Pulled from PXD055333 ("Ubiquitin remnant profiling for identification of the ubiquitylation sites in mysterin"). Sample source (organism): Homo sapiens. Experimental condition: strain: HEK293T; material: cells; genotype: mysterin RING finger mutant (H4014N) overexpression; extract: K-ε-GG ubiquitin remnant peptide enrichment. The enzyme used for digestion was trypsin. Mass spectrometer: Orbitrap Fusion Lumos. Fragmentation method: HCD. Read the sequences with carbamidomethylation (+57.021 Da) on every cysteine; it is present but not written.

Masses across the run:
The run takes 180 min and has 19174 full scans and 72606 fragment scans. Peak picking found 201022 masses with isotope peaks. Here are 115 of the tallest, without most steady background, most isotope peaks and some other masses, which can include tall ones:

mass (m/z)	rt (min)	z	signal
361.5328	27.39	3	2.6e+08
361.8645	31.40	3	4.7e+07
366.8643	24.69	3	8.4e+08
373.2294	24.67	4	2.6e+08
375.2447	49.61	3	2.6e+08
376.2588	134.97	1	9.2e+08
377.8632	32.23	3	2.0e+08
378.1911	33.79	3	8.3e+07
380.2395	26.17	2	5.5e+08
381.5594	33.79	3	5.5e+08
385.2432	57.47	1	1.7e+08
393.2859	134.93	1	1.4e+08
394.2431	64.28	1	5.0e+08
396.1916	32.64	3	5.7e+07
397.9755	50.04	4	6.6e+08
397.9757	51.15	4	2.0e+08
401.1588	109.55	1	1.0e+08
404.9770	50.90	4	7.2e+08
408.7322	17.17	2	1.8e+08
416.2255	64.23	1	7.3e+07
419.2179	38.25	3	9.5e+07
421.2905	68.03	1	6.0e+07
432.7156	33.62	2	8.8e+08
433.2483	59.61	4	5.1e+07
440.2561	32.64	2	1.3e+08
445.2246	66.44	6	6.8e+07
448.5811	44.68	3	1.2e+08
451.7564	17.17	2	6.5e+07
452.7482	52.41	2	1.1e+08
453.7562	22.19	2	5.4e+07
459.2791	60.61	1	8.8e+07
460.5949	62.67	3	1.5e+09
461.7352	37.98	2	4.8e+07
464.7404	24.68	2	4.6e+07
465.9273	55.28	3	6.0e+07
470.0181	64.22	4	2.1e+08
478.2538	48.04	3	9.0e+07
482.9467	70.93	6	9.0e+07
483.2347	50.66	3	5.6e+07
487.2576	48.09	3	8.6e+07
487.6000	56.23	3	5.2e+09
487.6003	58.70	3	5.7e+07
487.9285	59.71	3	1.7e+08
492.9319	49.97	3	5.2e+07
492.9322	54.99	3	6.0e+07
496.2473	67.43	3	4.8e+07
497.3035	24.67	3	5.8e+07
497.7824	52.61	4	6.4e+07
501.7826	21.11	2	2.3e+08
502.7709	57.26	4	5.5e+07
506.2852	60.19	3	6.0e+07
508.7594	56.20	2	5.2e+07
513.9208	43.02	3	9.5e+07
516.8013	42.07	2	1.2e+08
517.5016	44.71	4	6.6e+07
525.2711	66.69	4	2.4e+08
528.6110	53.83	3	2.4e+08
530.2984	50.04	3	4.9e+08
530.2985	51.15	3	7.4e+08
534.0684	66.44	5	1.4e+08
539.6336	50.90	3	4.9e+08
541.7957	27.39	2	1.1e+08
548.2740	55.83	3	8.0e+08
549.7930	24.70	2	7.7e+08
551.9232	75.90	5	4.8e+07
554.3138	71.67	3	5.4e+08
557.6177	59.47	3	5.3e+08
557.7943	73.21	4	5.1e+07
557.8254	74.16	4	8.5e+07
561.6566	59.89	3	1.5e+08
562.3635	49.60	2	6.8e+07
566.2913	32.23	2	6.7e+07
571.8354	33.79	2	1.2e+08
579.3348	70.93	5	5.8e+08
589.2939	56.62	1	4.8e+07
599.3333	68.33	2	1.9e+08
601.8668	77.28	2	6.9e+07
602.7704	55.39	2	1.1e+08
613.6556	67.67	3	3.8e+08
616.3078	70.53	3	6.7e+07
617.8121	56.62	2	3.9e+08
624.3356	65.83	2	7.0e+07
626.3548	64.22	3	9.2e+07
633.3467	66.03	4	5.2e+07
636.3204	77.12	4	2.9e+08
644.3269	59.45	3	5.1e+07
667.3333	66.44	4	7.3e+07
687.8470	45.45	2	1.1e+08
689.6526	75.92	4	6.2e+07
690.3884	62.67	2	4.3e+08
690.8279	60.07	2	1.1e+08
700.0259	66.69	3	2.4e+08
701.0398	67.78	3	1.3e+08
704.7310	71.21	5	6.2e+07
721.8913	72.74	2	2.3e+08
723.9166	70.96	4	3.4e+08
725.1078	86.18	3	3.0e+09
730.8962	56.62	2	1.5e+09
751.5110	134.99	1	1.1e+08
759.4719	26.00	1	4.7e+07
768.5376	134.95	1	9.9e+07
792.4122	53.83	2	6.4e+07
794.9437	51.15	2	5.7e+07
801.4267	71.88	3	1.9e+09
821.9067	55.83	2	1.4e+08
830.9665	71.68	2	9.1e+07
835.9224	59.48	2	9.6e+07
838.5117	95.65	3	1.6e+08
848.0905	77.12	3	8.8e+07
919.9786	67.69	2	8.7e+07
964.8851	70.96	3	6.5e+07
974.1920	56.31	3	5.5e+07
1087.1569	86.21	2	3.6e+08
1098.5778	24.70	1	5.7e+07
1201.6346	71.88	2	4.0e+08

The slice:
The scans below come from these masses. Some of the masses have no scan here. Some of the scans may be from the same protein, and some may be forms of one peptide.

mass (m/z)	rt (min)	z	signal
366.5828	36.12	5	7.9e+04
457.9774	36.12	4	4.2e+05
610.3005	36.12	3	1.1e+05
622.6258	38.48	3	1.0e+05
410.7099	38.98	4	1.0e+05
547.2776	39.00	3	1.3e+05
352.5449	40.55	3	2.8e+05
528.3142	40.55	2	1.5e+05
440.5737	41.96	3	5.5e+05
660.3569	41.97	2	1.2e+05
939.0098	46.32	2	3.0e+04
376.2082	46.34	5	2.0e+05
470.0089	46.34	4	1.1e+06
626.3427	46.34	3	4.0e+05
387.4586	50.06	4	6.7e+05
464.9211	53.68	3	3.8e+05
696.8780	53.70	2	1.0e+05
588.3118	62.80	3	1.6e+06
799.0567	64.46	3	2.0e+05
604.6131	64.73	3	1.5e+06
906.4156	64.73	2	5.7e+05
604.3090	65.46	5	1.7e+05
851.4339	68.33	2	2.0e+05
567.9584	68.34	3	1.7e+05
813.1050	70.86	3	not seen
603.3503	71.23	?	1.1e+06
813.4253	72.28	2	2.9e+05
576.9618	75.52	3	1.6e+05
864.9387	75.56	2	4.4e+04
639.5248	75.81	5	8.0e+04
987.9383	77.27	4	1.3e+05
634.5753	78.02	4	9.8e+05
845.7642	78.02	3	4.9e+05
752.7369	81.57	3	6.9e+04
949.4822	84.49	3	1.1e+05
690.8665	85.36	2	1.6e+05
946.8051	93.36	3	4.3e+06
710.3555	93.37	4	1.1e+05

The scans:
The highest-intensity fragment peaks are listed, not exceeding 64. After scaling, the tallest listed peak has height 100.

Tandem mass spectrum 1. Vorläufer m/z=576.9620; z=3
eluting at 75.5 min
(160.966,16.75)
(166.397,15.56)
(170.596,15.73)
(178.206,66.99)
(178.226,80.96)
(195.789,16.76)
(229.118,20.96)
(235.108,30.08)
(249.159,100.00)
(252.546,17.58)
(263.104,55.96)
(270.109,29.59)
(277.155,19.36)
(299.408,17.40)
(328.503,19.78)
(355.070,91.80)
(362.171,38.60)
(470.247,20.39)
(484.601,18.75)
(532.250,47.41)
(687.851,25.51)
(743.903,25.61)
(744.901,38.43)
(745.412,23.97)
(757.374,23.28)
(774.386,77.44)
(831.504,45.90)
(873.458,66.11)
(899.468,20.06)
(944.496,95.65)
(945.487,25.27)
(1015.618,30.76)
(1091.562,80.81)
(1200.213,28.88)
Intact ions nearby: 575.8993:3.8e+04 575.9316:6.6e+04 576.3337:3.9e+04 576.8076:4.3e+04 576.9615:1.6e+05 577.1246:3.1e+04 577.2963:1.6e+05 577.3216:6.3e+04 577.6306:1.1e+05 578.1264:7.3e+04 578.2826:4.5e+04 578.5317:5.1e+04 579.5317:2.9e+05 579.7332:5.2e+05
Candidate: YLDFVFAVK[GG]NENR
Confidence: firm, 99%
Ions assigned: 249.159: a2; 277.155: b2; 362.171: DFV internal; 532.250: y4; 774.386: y5; 873.458: y6; 944.496: y7; 1091.562: y8

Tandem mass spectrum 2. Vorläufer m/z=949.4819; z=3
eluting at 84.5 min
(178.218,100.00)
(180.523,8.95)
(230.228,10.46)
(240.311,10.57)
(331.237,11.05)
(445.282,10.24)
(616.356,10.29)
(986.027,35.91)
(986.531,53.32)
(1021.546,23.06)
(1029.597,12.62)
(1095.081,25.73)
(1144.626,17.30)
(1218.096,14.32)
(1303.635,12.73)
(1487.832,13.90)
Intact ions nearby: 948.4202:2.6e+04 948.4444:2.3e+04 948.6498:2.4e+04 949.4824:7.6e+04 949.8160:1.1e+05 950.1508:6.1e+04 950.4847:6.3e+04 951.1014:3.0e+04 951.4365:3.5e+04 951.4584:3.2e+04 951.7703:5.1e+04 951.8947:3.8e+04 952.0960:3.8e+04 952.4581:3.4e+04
Candidate: LGNNCVFAPADVTSEK[GG]DVQTALALAK
Confidence: good, 90%
Ions assigned: 331.237: y3; 986.027: y18++; 986.531: y18++ 13C; 1021.546: y19++; 1029.597: y10; 1095.081: y20++; 1144.626: y21++; 1487.832: y13

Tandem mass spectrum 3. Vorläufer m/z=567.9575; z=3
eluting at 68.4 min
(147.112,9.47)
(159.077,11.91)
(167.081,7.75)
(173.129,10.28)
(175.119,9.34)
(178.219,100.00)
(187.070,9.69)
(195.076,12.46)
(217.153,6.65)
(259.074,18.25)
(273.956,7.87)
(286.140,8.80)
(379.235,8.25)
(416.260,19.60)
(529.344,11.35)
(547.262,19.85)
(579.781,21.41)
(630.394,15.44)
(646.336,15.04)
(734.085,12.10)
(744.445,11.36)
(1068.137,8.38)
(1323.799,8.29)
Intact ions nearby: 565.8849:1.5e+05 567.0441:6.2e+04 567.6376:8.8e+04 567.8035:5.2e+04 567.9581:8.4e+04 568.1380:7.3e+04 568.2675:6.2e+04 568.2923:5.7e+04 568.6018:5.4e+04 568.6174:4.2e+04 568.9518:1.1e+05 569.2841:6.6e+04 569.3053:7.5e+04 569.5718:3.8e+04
Candidate: [Gln->pyro-Glu]-QM[Oxidation]ADTGK[GG]LNTLLQR
Confidence: good, 90%
Ions assigned: 175.119: y1; 195.076: b2-CH4SO; 259.074: b2; 416.260: y3; 529.344: y4; 630.394: y5

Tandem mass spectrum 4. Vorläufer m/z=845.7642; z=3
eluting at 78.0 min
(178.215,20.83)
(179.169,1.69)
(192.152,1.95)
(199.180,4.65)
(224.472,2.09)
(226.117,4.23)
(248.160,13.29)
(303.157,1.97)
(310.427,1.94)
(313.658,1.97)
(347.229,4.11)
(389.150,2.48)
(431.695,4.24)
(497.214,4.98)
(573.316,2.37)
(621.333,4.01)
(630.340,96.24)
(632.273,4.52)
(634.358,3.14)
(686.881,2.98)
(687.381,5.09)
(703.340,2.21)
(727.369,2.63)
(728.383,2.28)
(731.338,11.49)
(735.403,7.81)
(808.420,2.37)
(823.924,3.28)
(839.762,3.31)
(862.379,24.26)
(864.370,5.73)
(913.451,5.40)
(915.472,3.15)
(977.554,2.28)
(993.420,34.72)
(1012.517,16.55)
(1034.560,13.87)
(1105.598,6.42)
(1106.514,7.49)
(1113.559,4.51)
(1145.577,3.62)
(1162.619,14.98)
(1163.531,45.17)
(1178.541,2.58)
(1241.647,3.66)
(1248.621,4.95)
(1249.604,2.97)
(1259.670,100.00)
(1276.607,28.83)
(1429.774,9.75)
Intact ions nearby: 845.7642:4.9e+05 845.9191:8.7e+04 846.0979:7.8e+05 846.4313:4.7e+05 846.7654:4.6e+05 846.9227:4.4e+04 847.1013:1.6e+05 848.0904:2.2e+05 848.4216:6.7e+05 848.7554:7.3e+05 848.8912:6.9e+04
Candidate: KDCEVVMMIGLPGAGK[GG]TTWVTK
Confidence: firm, 99%
Ions assigned: 226.117: b2-H2O; 248.160: y2; 347.229: y3; 389.150: CEV internal; 431.695: b7++; 497.214: b8++; 621.333: y11-H2O++; 630.340: y11++; 632.273: b5; 634.358: y5; 686.881: y12++; 703.340: a6; 731.338: b6; 735.403: y6; 839.762: p-H2O+++; 862.379: b7; 993.420: b8; 1034.560: y8; 1105.598: y9; 1106.514: b9; 1162.619: y10; 1163.531: b10; 1248.621: a11; 1259.670: y11; 1276.607: b11; 1429.774: y13

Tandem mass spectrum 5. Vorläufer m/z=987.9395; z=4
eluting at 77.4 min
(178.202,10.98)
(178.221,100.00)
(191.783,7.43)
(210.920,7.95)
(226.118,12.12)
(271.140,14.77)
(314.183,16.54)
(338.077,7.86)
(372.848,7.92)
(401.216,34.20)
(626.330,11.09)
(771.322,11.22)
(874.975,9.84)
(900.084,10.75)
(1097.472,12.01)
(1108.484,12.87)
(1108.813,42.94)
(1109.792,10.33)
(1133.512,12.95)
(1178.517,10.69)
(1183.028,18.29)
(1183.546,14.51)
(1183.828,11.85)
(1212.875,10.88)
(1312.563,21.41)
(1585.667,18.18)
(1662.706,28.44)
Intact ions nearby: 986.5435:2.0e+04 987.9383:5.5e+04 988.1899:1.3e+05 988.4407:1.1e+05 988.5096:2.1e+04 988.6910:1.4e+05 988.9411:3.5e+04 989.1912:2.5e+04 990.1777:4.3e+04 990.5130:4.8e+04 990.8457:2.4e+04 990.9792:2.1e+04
Candidate: AK[GG]SPQPPVEEEDEHFDDTVVCLDTYNCDLHFK
Confidence: tentative, 60%
Close rivals: anything else (tentative, 40%)
Ions assigned: 314.183: b2; 401.216: b3; 626.330: b5; 1097.472: b27+++; 1108.484: y27+++; 1108.813: y27+++ 13C; 1312.563: y10; 1585.667: y12

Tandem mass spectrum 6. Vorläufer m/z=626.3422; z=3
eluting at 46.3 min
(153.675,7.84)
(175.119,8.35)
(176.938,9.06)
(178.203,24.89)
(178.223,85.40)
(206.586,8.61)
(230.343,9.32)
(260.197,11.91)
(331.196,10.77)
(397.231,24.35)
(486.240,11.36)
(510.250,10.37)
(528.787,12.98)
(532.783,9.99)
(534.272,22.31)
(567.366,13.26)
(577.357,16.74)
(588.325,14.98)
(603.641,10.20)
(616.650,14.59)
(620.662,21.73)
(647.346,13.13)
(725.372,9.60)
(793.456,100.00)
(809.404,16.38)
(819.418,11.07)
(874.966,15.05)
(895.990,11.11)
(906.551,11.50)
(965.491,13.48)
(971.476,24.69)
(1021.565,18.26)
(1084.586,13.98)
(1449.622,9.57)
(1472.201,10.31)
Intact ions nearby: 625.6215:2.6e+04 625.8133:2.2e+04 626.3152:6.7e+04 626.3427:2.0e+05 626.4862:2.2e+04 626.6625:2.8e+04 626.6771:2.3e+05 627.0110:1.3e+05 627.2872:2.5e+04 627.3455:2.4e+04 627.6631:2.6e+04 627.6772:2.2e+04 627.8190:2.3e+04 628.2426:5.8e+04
Candidate: KAEVEGK[GG]DLPEHAVLK
Confidence: good, 85%
Close rivals: anything else (speculative, 15%)
Ions assigned: 260.197: y2; 397.231: y7++; 486.240: b8++; 534.272: b9-NH3++; 567.366: y5; 620.662: p-NH3+++; 647.346: PEHAVL internal; 793.456: y7; 809.404: b14++; 874.966: y15++; 906.551: y8; 971.476: b8; 1021.565: y9

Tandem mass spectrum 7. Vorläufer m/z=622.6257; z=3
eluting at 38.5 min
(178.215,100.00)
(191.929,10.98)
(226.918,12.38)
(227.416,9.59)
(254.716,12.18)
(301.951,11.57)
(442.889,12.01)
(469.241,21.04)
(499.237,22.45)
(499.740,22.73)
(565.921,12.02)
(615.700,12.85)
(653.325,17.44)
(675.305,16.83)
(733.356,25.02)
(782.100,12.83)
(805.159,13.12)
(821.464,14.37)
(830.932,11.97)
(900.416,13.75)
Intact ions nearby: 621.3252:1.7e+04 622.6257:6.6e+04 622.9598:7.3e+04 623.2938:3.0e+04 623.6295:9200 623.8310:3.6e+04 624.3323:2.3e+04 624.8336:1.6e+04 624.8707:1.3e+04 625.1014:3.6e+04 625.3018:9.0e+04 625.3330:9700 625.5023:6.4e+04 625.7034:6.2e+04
Candidate: ESPSPK[GG]EPPQDNPSSR
Confidence: good, 90%
Ions assigned: 469.241: PK[GG]E internal; 499.237: y9++; 499.740: y9++ 13C; 653.325: PSPK[GG]E internal; 675.305: y6; 733.356: y12++; 900.416: y8

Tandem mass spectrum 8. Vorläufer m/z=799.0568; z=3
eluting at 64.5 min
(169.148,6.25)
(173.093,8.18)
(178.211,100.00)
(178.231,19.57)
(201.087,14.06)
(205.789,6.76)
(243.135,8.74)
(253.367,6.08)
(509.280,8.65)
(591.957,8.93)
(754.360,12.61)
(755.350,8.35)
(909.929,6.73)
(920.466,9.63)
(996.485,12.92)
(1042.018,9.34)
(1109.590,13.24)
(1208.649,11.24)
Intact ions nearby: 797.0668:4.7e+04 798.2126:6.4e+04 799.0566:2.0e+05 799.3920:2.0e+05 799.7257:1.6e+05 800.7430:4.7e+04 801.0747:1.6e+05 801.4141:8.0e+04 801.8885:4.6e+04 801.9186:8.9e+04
Candidate: EALENANTNTEVLK[GG]NMGYAAK
Confidence: good, 90%
Ions assigned: 173.093: a2; 201.087: b2; 509.280: y5; 754.360: y7; 996.485: y8; 1109.590: y9; 1208.649: y10

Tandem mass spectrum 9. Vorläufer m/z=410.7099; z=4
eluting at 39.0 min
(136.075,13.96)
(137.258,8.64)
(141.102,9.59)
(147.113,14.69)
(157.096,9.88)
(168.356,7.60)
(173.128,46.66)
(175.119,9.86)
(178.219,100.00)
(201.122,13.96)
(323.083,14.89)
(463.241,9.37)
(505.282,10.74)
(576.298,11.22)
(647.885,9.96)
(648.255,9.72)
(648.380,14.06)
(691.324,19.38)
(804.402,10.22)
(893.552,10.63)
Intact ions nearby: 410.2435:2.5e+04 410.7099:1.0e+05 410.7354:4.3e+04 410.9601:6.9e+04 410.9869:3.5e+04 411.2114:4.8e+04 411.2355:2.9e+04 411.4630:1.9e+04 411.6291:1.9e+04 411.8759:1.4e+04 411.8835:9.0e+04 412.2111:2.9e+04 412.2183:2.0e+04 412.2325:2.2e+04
Candidate: TVTEYK[GG]IDEDGKK
Confidence: good, 90%
Ions assigned: 136.075: immonium Y; 147.113: y1; 173.128: a2; 201.122: b2; 576.298: y5; 691.324: y6; 804.402: y7

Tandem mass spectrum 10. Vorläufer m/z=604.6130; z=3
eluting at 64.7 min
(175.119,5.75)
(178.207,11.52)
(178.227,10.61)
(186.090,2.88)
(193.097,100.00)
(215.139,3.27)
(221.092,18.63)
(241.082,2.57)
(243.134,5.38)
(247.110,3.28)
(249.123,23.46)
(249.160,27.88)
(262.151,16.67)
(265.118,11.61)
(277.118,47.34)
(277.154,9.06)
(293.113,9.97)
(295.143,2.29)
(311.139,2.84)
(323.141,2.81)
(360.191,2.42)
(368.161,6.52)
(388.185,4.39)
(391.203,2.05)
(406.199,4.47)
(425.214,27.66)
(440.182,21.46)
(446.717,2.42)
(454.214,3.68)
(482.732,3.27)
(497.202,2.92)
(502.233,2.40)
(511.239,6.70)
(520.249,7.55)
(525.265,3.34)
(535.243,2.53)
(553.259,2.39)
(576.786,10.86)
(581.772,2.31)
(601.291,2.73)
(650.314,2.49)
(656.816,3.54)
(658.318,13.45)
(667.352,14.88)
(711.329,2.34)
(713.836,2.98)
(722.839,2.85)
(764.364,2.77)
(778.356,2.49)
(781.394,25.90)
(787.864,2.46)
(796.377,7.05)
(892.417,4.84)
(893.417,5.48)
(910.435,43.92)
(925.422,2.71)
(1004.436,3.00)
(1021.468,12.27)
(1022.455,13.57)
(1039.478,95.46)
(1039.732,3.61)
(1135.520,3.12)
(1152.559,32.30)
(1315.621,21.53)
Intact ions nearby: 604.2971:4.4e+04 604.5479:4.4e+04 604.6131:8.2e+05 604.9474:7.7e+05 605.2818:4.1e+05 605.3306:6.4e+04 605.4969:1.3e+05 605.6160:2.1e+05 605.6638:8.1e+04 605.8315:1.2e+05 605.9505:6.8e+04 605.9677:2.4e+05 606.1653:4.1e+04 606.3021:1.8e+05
Candidate: GYFEYIEENK[GG]YSR
Confidence: firm, 99%
Ions assigned: 175.119: y1; 193.097: a2; 215.139: IE-CO internal; 221.092: b2; 243.134: IE internal; 249.123: FE-CO internal; 249.160: YI-CO internal; 262.151: y2; 265.118: EY-CO internal; 277.118: FE internal; 277.154: YI internal; 293.113: EY internal; 311.139: YF internal; 368.161: b3; 388.185: EYI-H2O internal; 391.203: y5++; 406.199: EYI internal; 425.214: y3; 440.182: YFE internal; 446.717: y6-H2O++; 497.202: b4; 511.239: y7-H2O++; 520.249: y7++; 535.243: EYIE internal; 576.786: y8++; 658.318: y9++; 667.352: y4; 713.836: y10-H2O++; 722.839: y10++; 764.364: y5-NH3; 781.394: y5; 787.864: y11-NH3++; 796.377: y11++; 893.417: y6-NH3; 910.435: y6; 1021.468: y7-H2O; 1022.455: y7-NH3; 1039.478: y7; 1152.559: y8; 1315.621: y9

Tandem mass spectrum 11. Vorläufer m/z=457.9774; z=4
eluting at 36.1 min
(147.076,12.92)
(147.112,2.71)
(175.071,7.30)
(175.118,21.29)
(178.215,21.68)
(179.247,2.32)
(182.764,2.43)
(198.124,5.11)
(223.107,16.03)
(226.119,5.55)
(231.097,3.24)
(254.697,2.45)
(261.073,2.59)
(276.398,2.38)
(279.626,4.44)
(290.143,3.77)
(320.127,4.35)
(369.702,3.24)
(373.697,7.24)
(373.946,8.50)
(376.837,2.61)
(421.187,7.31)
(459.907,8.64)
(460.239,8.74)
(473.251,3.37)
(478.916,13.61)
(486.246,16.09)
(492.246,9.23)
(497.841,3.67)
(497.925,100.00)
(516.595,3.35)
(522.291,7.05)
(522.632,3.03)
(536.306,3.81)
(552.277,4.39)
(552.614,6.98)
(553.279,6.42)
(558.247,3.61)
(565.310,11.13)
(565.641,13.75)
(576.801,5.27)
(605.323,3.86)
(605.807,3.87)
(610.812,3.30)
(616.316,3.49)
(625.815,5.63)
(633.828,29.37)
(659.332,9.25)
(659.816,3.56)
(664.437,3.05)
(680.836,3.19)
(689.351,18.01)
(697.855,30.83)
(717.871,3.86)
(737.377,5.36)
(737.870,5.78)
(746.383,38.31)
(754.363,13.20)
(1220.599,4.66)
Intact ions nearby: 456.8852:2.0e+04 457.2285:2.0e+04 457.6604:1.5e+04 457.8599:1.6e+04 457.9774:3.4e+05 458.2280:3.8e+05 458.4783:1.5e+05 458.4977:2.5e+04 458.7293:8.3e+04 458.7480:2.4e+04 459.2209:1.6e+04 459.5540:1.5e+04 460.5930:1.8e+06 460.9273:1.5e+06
Candidate: SSYPQNK[GG]RPVHMDR
Confidence: firm, 99%
Ions assigned: 147.076: a2; 175.071: b2; 175.118: y1; 198.124: PQ-CO internal; 226.119: PQ internal; 279.626: y4++; 290.143: y2; 320.127: b3-H2O; 373.697: y11++++; 373.946: y11++++ 13C; 421.187: y3; 497.925: y11+++; 552.277: y12+++; 552.614: y12+++ 13C; 558.247: y4; 576.801: y8++; 633.828: y9++; 689.351: y10-NH3++; 697.855: y10++; 737.377: y11-H2O++; 737.870: y11-NH3++; 746.383: y11++; 754.363: y6

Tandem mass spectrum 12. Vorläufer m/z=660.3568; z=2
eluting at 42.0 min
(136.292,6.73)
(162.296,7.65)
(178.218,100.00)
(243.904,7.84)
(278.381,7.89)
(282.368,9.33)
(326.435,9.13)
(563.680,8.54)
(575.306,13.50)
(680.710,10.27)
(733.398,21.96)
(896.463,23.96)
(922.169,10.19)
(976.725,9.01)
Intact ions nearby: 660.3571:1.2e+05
Candidate: GIGPVYSSK[GG]AAR
Confidence: good, 90%
Ions assigned: 575.306: y10++; 733.398: y6; 896.463: y7

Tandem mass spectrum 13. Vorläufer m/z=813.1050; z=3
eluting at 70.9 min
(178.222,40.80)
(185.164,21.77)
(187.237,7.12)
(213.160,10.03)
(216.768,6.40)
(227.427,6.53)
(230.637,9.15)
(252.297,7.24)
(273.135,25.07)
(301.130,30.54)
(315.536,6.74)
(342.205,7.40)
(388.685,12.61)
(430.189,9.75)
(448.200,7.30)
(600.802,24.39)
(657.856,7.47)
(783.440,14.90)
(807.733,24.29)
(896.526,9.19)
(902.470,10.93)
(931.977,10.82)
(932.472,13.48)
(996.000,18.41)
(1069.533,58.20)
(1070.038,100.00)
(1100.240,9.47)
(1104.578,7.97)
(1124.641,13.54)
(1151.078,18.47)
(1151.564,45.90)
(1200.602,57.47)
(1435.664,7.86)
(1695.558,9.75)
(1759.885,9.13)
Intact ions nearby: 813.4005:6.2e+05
Candidate: LVGQGASAVLLDLPNSGGEAQAK[GG]K
Confidence: tentative, 60%
Close rivals: LVGQGASAVLLDLPNSGGEAQAKK[GG] (speculative, 25%)
The doubt is over which residue is modified.
Ions assigned (first sequence): 185.164: a2; 213.160: b2; 342.205: LLD internal; 600.802: y11++; 783.440: b9; 896.526: b10; 902.470: y8; 1104.578: y22-NH3++; 1124.641: b12; 1200.602: y11

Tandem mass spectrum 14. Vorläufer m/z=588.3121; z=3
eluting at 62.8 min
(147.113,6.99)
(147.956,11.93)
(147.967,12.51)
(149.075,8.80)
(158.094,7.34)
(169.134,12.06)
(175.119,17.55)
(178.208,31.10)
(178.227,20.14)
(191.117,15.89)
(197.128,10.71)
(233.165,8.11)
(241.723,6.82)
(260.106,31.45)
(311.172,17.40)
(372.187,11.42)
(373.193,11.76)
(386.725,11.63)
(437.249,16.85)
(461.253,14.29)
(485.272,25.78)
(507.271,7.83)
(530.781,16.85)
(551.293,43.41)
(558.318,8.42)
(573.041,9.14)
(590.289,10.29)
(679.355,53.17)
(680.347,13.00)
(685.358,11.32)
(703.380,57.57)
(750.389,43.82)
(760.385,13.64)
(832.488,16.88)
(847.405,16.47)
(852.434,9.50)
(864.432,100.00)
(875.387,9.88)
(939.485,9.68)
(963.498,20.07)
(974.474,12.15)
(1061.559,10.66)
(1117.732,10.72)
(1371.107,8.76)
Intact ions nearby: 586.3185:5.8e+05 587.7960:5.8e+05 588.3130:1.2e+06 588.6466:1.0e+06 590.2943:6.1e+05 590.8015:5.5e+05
Candidate: AFK[GG]ELPVNAQNYVR
Confidence: firm, 99%
Ions assigned: 158.094: y1-NH3; 169.134: PV-CO internal; 175.119: y1; 191.117: a2; 197.128: PV internal; 311.172: PVN internal; 372.187: K[GG]E internal; 437.249: y3; 461.253: b3; 485.272: K[GG]EL internal; 507.271: b8++; 530.781: y9++; 551.293: y4; 590.289: b4; 679.355: y5; 685.358: b5-H2O; 703.380: b5; 750.389: y6; 847.405: y7-NH3; 864.432: y7; 963.498: y8

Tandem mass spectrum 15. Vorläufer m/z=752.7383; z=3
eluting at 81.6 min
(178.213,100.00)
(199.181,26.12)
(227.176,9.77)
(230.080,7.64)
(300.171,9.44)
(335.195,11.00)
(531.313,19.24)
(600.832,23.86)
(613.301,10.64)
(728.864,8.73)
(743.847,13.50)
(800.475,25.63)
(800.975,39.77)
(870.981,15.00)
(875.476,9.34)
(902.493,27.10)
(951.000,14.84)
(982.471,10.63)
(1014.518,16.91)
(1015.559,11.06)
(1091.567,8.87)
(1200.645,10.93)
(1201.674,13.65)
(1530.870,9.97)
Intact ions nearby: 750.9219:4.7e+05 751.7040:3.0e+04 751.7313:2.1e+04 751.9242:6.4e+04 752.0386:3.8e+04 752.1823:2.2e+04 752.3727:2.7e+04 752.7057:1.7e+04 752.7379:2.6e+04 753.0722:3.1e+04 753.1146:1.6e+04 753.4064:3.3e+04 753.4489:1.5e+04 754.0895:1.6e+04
Candidate: ILECPICLELIK[GG]EPVSTK
Confidence: good, 90%
Ions assigned: 199.181: a2; 227.176: b2; 335.195: y3; 531.313: y5; 613.301: b5; 870.981: y14++; 902.493: y7; 951.000: y15++

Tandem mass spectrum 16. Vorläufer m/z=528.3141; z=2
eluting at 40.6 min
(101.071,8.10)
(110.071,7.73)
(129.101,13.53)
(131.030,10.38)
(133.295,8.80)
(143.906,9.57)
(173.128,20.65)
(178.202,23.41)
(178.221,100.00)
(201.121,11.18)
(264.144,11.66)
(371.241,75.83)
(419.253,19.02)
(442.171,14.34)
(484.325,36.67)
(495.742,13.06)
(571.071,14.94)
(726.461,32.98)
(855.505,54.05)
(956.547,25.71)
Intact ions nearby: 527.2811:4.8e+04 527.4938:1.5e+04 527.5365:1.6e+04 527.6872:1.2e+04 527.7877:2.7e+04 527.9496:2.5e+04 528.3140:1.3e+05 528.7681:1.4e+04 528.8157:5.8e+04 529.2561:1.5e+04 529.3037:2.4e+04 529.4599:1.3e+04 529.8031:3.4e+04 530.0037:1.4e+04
Candidate: VTEK[GG]IPVR
Confidence: firm, 99%
Ions assigned: 173.128: a2; 201.121: b2; 371.241: y3; 419.253: y6-H2O++; 484.325: y4; 726.461: y5; 855.505: y6; 956.547: y7

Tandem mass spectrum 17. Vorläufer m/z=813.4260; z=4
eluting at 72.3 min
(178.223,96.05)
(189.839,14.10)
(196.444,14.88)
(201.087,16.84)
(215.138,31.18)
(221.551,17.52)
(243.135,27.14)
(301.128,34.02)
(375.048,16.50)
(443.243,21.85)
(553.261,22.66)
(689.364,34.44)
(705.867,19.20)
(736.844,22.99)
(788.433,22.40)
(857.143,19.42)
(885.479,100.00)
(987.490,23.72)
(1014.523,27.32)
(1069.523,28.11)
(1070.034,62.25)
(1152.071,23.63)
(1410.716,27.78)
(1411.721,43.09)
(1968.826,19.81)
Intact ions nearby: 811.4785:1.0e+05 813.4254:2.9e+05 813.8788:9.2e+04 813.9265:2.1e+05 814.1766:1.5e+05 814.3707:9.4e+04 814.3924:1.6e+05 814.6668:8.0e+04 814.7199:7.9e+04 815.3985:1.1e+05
Candidate: ELAEQLGLSTGEKEK[GG]LPGELEPVQATQNK
Confidence: speculative, 30%
Close rivals: ELAEQLGLSTGEK[GG]EKLPGELEPVQATQNK (speculative, 30%); anything else (tentative, 40%)
The doubt is over which residue is modified.
Ions assigned (first sequence): 201.087: AE internal; 215.138: a2; 243.135: b2; 443.243: y8++; 553.261: b5-H2O; 689.364: y6; 705.867: y13++; 788.433: y7; 885.479: y8; 1014.523: y9; 1410.716: y13; 1411.721: y13 13C

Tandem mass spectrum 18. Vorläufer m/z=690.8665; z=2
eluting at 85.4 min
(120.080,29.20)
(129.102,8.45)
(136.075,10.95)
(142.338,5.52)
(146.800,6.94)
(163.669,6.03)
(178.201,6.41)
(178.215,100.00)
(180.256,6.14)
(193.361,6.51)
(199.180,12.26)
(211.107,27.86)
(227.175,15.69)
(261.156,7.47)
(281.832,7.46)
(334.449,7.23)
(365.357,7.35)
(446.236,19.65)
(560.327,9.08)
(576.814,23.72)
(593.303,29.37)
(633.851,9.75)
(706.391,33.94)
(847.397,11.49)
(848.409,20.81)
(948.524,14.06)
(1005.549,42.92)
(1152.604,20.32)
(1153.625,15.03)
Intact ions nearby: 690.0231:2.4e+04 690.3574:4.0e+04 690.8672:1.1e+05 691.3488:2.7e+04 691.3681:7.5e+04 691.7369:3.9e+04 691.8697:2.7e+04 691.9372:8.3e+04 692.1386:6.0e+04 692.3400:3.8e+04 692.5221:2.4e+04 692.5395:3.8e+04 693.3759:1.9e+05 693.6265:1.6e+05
Candidate: [Acetyl]-SVFGK[GG]LFGAGGGK
Confidence: firm, 99%
Ions assigned: 120.080: immonium F; 129.102: y1-H2O; 211.107: b2-H2O; 261.156: y3; 446.236: y6; 576.814: y11++; 593.303: y7; 706.391: y8; 948.524: y9; 1005.549: y10; 1152.604: y11

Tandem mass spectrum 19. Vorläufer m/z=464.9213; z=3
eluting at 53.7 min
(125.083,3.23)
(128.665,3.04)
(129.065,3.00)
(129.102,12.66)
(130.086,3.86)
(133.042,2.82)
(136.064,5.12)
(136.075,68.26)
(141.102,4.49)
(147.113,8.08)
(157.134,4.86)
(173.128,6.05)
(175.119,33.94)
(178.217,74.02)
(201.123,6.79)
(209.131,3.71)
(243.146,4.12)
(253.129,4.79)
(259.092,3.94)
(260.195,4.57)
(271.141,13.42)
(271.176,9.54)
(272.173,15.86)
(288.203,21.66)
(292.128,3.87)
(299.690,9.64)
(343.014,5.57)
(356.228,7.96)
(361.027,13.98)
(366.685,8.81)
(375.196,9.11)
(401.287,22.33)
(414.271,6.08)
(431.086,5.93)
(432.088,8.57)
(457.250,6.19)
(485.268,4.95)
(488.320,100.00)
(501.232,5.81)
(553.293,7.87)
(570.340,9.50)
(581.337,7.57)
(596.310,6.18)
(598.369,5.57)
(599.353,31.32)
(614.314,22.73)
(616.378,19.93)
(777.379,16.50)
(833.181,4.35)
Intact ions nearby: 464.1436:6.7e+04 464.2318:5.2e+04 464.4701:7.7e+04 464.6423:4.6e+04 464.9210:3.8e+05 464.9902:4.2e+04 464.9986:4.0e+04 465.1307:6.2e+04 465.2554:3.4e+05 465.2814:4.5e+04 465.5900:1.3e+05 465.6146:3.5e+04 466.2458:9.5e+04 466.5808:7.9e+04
Candidate: LK[GG]EEYQSLIR
Confidence: firm, 98%
Ions assigned: 136.075: immonium Y; 173.128: SL-CO internal; 175.119: y1; 201.123: SL internal; 259.092: EE internal; 271.176: y2-NH3; 288.203: y2; 292.128: YQ internal; 299.690: y5-H2O++; 356.228: b2; 401.287: y3; 485.268: b3; 488.320: y4; 501.232: K[GG]EE internal; 596.310: b4-H2O; 598.369: y5-H2O; 599.353: y5-NH3; 614.314: b4; 616.378: y5; 777.379: b5

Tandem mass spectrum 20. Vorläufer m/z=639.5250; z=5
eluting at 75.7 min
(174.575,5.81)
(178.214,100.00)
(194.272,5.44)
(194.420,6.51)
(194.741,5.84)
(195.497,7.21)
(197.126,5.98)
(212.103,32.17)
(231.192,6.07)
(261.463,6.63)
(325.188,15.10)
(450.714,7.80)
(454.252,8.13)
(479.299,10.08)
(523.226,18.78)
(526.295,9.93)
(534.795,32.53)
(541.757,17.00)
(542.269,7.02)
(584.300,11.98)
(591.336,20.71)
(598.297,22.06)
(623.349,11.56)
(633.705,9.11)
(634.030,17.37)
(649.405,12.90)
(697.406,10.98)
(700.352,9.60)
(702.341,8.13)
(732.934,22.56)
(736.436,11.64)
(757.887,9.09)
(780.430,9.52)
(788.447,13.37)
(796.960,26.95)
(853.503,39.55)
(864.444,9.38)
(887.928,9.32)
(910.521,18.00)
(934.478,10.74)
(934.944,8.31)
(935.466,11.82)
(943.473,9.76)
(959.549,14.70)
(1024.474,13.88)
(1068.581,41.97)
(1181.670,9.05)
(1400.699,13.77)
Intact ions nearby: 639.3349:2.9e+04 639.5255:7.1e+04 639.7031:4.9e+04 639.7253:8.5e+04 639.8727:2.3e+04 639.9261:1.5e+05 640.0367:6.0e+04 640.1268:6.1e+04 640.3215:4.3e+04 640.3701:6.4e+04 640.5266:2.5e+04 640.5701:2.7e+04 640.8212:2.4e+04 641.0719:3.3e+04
Candidate: HAAENPGKYNILGTNTIMDK[GG]MMVAGFKK
Confidence: good, 90%
Ions assigned: 479.299: y4; 523.226: b5; 541.757: b10++; 598.297: b11++; 649.405: y6; 700.352: y11++; 864.444: y14++; 934.478: y16-H2O++; 943.473: y16++

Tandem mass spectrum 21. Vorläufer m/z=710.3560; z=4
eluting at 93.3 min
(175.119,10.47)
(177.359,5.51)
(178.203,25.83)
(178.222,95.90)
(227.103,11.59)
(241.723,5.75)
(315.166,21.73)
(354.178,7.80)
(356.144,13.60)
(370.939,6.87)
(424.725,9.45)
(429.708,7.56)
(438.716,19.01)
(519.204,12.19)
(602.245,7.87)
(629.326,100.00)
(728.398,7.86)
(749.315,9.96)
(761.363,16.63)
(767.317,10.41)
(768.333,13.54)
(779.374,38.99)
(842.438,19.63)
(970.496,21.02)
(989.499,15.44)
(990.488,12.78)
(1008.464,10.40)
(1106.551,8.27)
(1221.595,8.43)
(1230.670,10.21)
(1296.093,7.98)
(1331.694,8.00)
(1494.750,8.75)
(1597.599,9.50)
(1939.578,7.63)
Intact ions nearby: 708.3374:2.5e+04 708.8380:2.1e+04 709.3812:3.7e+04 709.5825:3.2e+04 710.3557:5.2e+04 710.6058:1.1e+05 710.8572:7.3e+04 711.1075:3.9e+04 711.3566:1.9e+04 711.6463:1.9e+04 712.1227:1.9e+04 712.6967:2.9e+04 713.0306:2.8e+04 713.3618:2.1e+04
Candidate: EK[GG]PYFPIPEEYTFIQNVPLEDR
Confidence: firm, 99%
Ions assigned: 175.119: y1; 227.103: PE internal; 315.166: y5++; 354.178: b2-H2O; 356.144: PEE internal; 429.708: b6-H2O++; 438.716: b6++; 629.326: y5; 728.398: y6; 761.363: b5-H2O; 779.374: b5; 842.438: y7; 970.496: y8; 1331.694: y11; 1494.750: y12

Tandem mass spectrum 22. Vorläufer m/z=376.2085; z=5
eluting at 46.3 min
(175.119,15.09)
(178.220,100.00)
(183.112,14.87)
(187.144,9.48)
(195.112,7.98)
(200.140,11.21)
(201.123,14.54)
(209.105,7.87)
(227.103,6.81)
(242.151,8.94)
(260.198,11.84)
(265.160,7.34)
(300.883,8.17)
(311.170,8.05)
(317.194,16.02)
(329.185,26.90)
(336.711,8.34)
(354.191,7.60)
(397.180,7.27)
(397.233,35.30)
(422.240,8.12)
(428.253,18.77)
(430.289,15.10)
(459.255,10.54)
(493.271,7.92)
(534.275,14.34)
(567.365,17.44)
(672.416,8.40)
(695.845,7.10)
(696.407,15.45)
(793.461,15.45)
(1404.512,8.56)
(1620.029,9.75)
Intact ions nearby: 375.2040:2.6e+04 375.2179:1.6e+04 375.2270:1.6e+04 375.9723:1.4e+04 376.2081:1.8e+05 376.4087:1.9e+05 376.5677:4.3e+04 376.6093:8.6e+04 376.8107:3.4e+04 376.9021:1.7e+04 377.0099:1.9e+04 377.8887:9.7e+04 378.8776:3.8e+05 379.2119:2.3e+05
The same neutral mass as scan 6, in a different charge state and at about the same time. The peaks in common include scan 6's y2, y5, y7 and y7++.
Candidate: KAEVEGK[GG]DLPEHAVLK
Confidence: good, 90%
Ions assigned: 183.112: b2-NH3; 200.140: b2; 209.105: HA internal; 227.103: PE internal; 260.198: y2; 265.160: y7+++; 311.170: b3-H2O; 329.185: b3; 397.233: y7++; 428.253: b4; 534.275: b9-NH3++; 567.365: y5; 696.407: y6; 793.461: y7

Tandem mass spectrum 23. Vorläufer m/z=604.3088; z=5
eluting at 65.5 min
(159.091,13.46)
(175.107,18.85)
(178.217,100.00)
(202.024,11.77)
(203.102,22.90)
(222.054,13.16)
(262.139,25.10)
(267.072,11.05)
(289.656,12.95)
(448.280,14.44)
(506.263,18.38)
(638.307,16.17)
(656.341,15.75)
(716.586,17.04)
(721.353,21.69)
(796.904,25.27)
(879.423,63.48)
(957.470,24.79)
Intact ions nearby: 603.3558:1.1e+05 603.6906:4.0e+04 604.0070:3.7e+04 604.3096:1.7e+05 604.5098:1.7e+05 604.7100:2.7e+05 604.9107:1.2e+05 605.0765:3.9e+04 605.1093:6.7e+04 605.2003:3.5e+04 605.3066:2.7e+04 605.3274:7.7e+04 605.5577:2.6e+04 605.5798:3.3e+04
Candidate: TTWVTKHAAENPGK[GG]YNILGTNTIMDK
Confidence: speculative, 30%
Close rivals: TTWVTK[GG]HAAENPGKYNILGTNTIMDK (speculative, 30%); anything else (tentative, 40%)
The doubt is over which residue is modified.
Ions assigned (first sequence): 159.091: immonium W; 175.107: a2; 203.102: b2; 262.139: y2; 506.263: y4; 721.353: y6; 879.423: y8

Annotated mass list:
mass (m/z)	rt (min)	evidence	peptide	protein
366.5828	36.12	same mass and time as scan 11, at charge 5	SSYPQNK[GG]RPVHMDR	NUP37
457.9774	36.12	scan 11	SSYPQNK[GG]RPVHMDR	NUP37
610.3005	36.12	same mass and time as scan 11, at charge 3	SSYPQNK[GG]RPVHMDR	NUP37
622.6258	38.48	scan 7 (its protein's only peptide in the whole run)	ESPSPK[GG]EPPQDNPSSR	GJA3 (rests on one peptide)
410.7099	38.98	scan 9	TVTEYK[GG]IDEDGKK	EIF3G
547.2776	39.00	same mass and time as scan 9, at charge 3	TVTEYK[GG]IDEDGKK	EIF3G
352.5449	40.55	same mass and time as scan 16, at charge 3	VTEK[GG]IPVR	HNRNPU
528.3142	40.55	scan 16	VTEK[GG]IPVR	HNRNPU
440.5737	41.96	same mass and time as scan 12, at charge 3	GIGPVYSSK[GG]AAR	ADSS2
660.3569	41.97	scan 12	GIGPVYSSK[GG]AAR	ADSS2
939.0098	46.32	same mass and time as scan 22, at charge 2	KAEVEGK[GG]DLPEHAVLK	HNRNPU
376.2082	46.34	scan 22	KAEVEGK[GG]DLPEHAVLK	HNRNPU
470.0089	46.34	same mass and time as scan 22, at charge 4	KAEVEGK[GG]DLPEHAVLK	HNRNPU
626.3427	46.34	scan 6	KAEVEGK[GG]DLPEHAVLK	HNRNPU
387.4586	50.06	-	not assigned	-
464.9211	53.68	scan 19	LK[GG]EEYQSLIR	UFC1
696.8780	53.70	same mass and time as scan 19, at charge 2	LK[GG]EEYQSLIR	UFC1
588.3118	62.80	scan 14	AFK[GG]ELPVNAQNYVR	ADSS2
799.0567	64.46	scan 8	EALENANTNTEVLK[GG]NMGYAAK	CHMP4B
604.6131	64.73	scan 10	GYFEYIEENK[GG]YSR	HNRNPU
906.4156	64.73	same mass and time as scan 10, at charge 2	GYFEYIEENK[GG]YSR	HNRNPU
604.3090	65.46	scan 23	TTWVTKHAAENPGK[GG]YNILGTNTIMDK (only a guess)	HNRNPU, if the peptide is right
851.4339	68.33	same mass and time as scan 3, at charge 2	[Gln->pyro-Glu]-QM[Oxidation]ADTGK[GG]LNTLLQR	HNRNPU
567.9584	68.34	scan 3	[Gln->pyro-Glu]-QM[Oxidation]ADTGK[GG]LNTLLQR	HNRNPU
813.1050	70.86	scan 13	LVGQGASAVLLDLPNSGGEAQAK[GG]K (site uncertain)	HSD17B10
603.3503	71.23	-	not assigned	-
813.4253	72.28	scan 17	ELAEQLGLSTGEKEK[GG]LPGELEPVQATQNK (only a guess)	EIF3G, if the peptide is right
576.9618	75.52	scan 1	YLDFVFAVK[GG]NENR	LAMP2
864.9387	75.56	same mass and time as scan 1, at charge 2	YLDFVFAVK[GG]NENR	LAMP2
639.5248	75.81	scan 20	HAAENPGKYNILGTNTIMDK[GG]MMVAGFKK	HNRNPU
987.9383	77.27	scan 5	AK[GG]SPQPPVEEEDEHFDDTVVCLDTYNCDLHFK (uncertain)	HNRNPU, if the peptide is right
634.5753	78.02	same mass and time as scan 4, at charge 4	KDCEVVMMIGLPGAGK[GG]TTWVTK	HNRNPU
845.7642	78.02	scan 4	KDCEVVMMIGLPGAGK[GG]TTWVTK	HNRNPU
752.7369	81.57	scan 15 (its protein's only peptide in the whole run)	ILECPICLELIK[GG]EPVSTK	BRCA1 (rests on one peptide)
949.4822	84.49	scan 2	LGNNCVFAPADVTSEK[GG]DVQTALALAK	HSD17B10
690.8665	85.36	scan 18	[Acetyl]-SVFGK[GG]LFGAGGGK	CHMP4B
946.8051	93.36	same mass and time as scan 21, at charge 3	EK[GG]PYFPIPEEYTFIQNVPLEDR	HNRNPU
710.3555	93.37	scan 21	EK[GG]PYFPIPEEYTFIQNVPLEDR	HNRNPU

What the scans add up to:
- Scans 2 and 13: 2 peptides of 3-hydroxyacyl-CoA dehydrogenase type-2 (HSD17B10, Q99714). These scans cover residues 30-79 of its 261 residues.
- Scans 3, 4, 6, 10, 16, 20, 21 and 22: 7 peptides of Heterogeneous nuclear ribonucleoprotein U (HNRNPU, Q00839). These scans cover residues 256-268, 340-347, 463-484, 495-558 and 620-635 of its 825 residues. Scans 5 and 23 may belong here too.
- Scans 8 and 18: 2 peptides of Charged multivesicular body protein 4b (CHMP4B, Q9H444). These scans cover residues 2-14 and 94-114 of its 224 residues.
- Scans 12 and 14: 2 peptides of Adenylosuccinate synthetase isozyme 2 (ADSS2, P30520). These scans cover residues 165-176 and 417-430 of its 456 residues.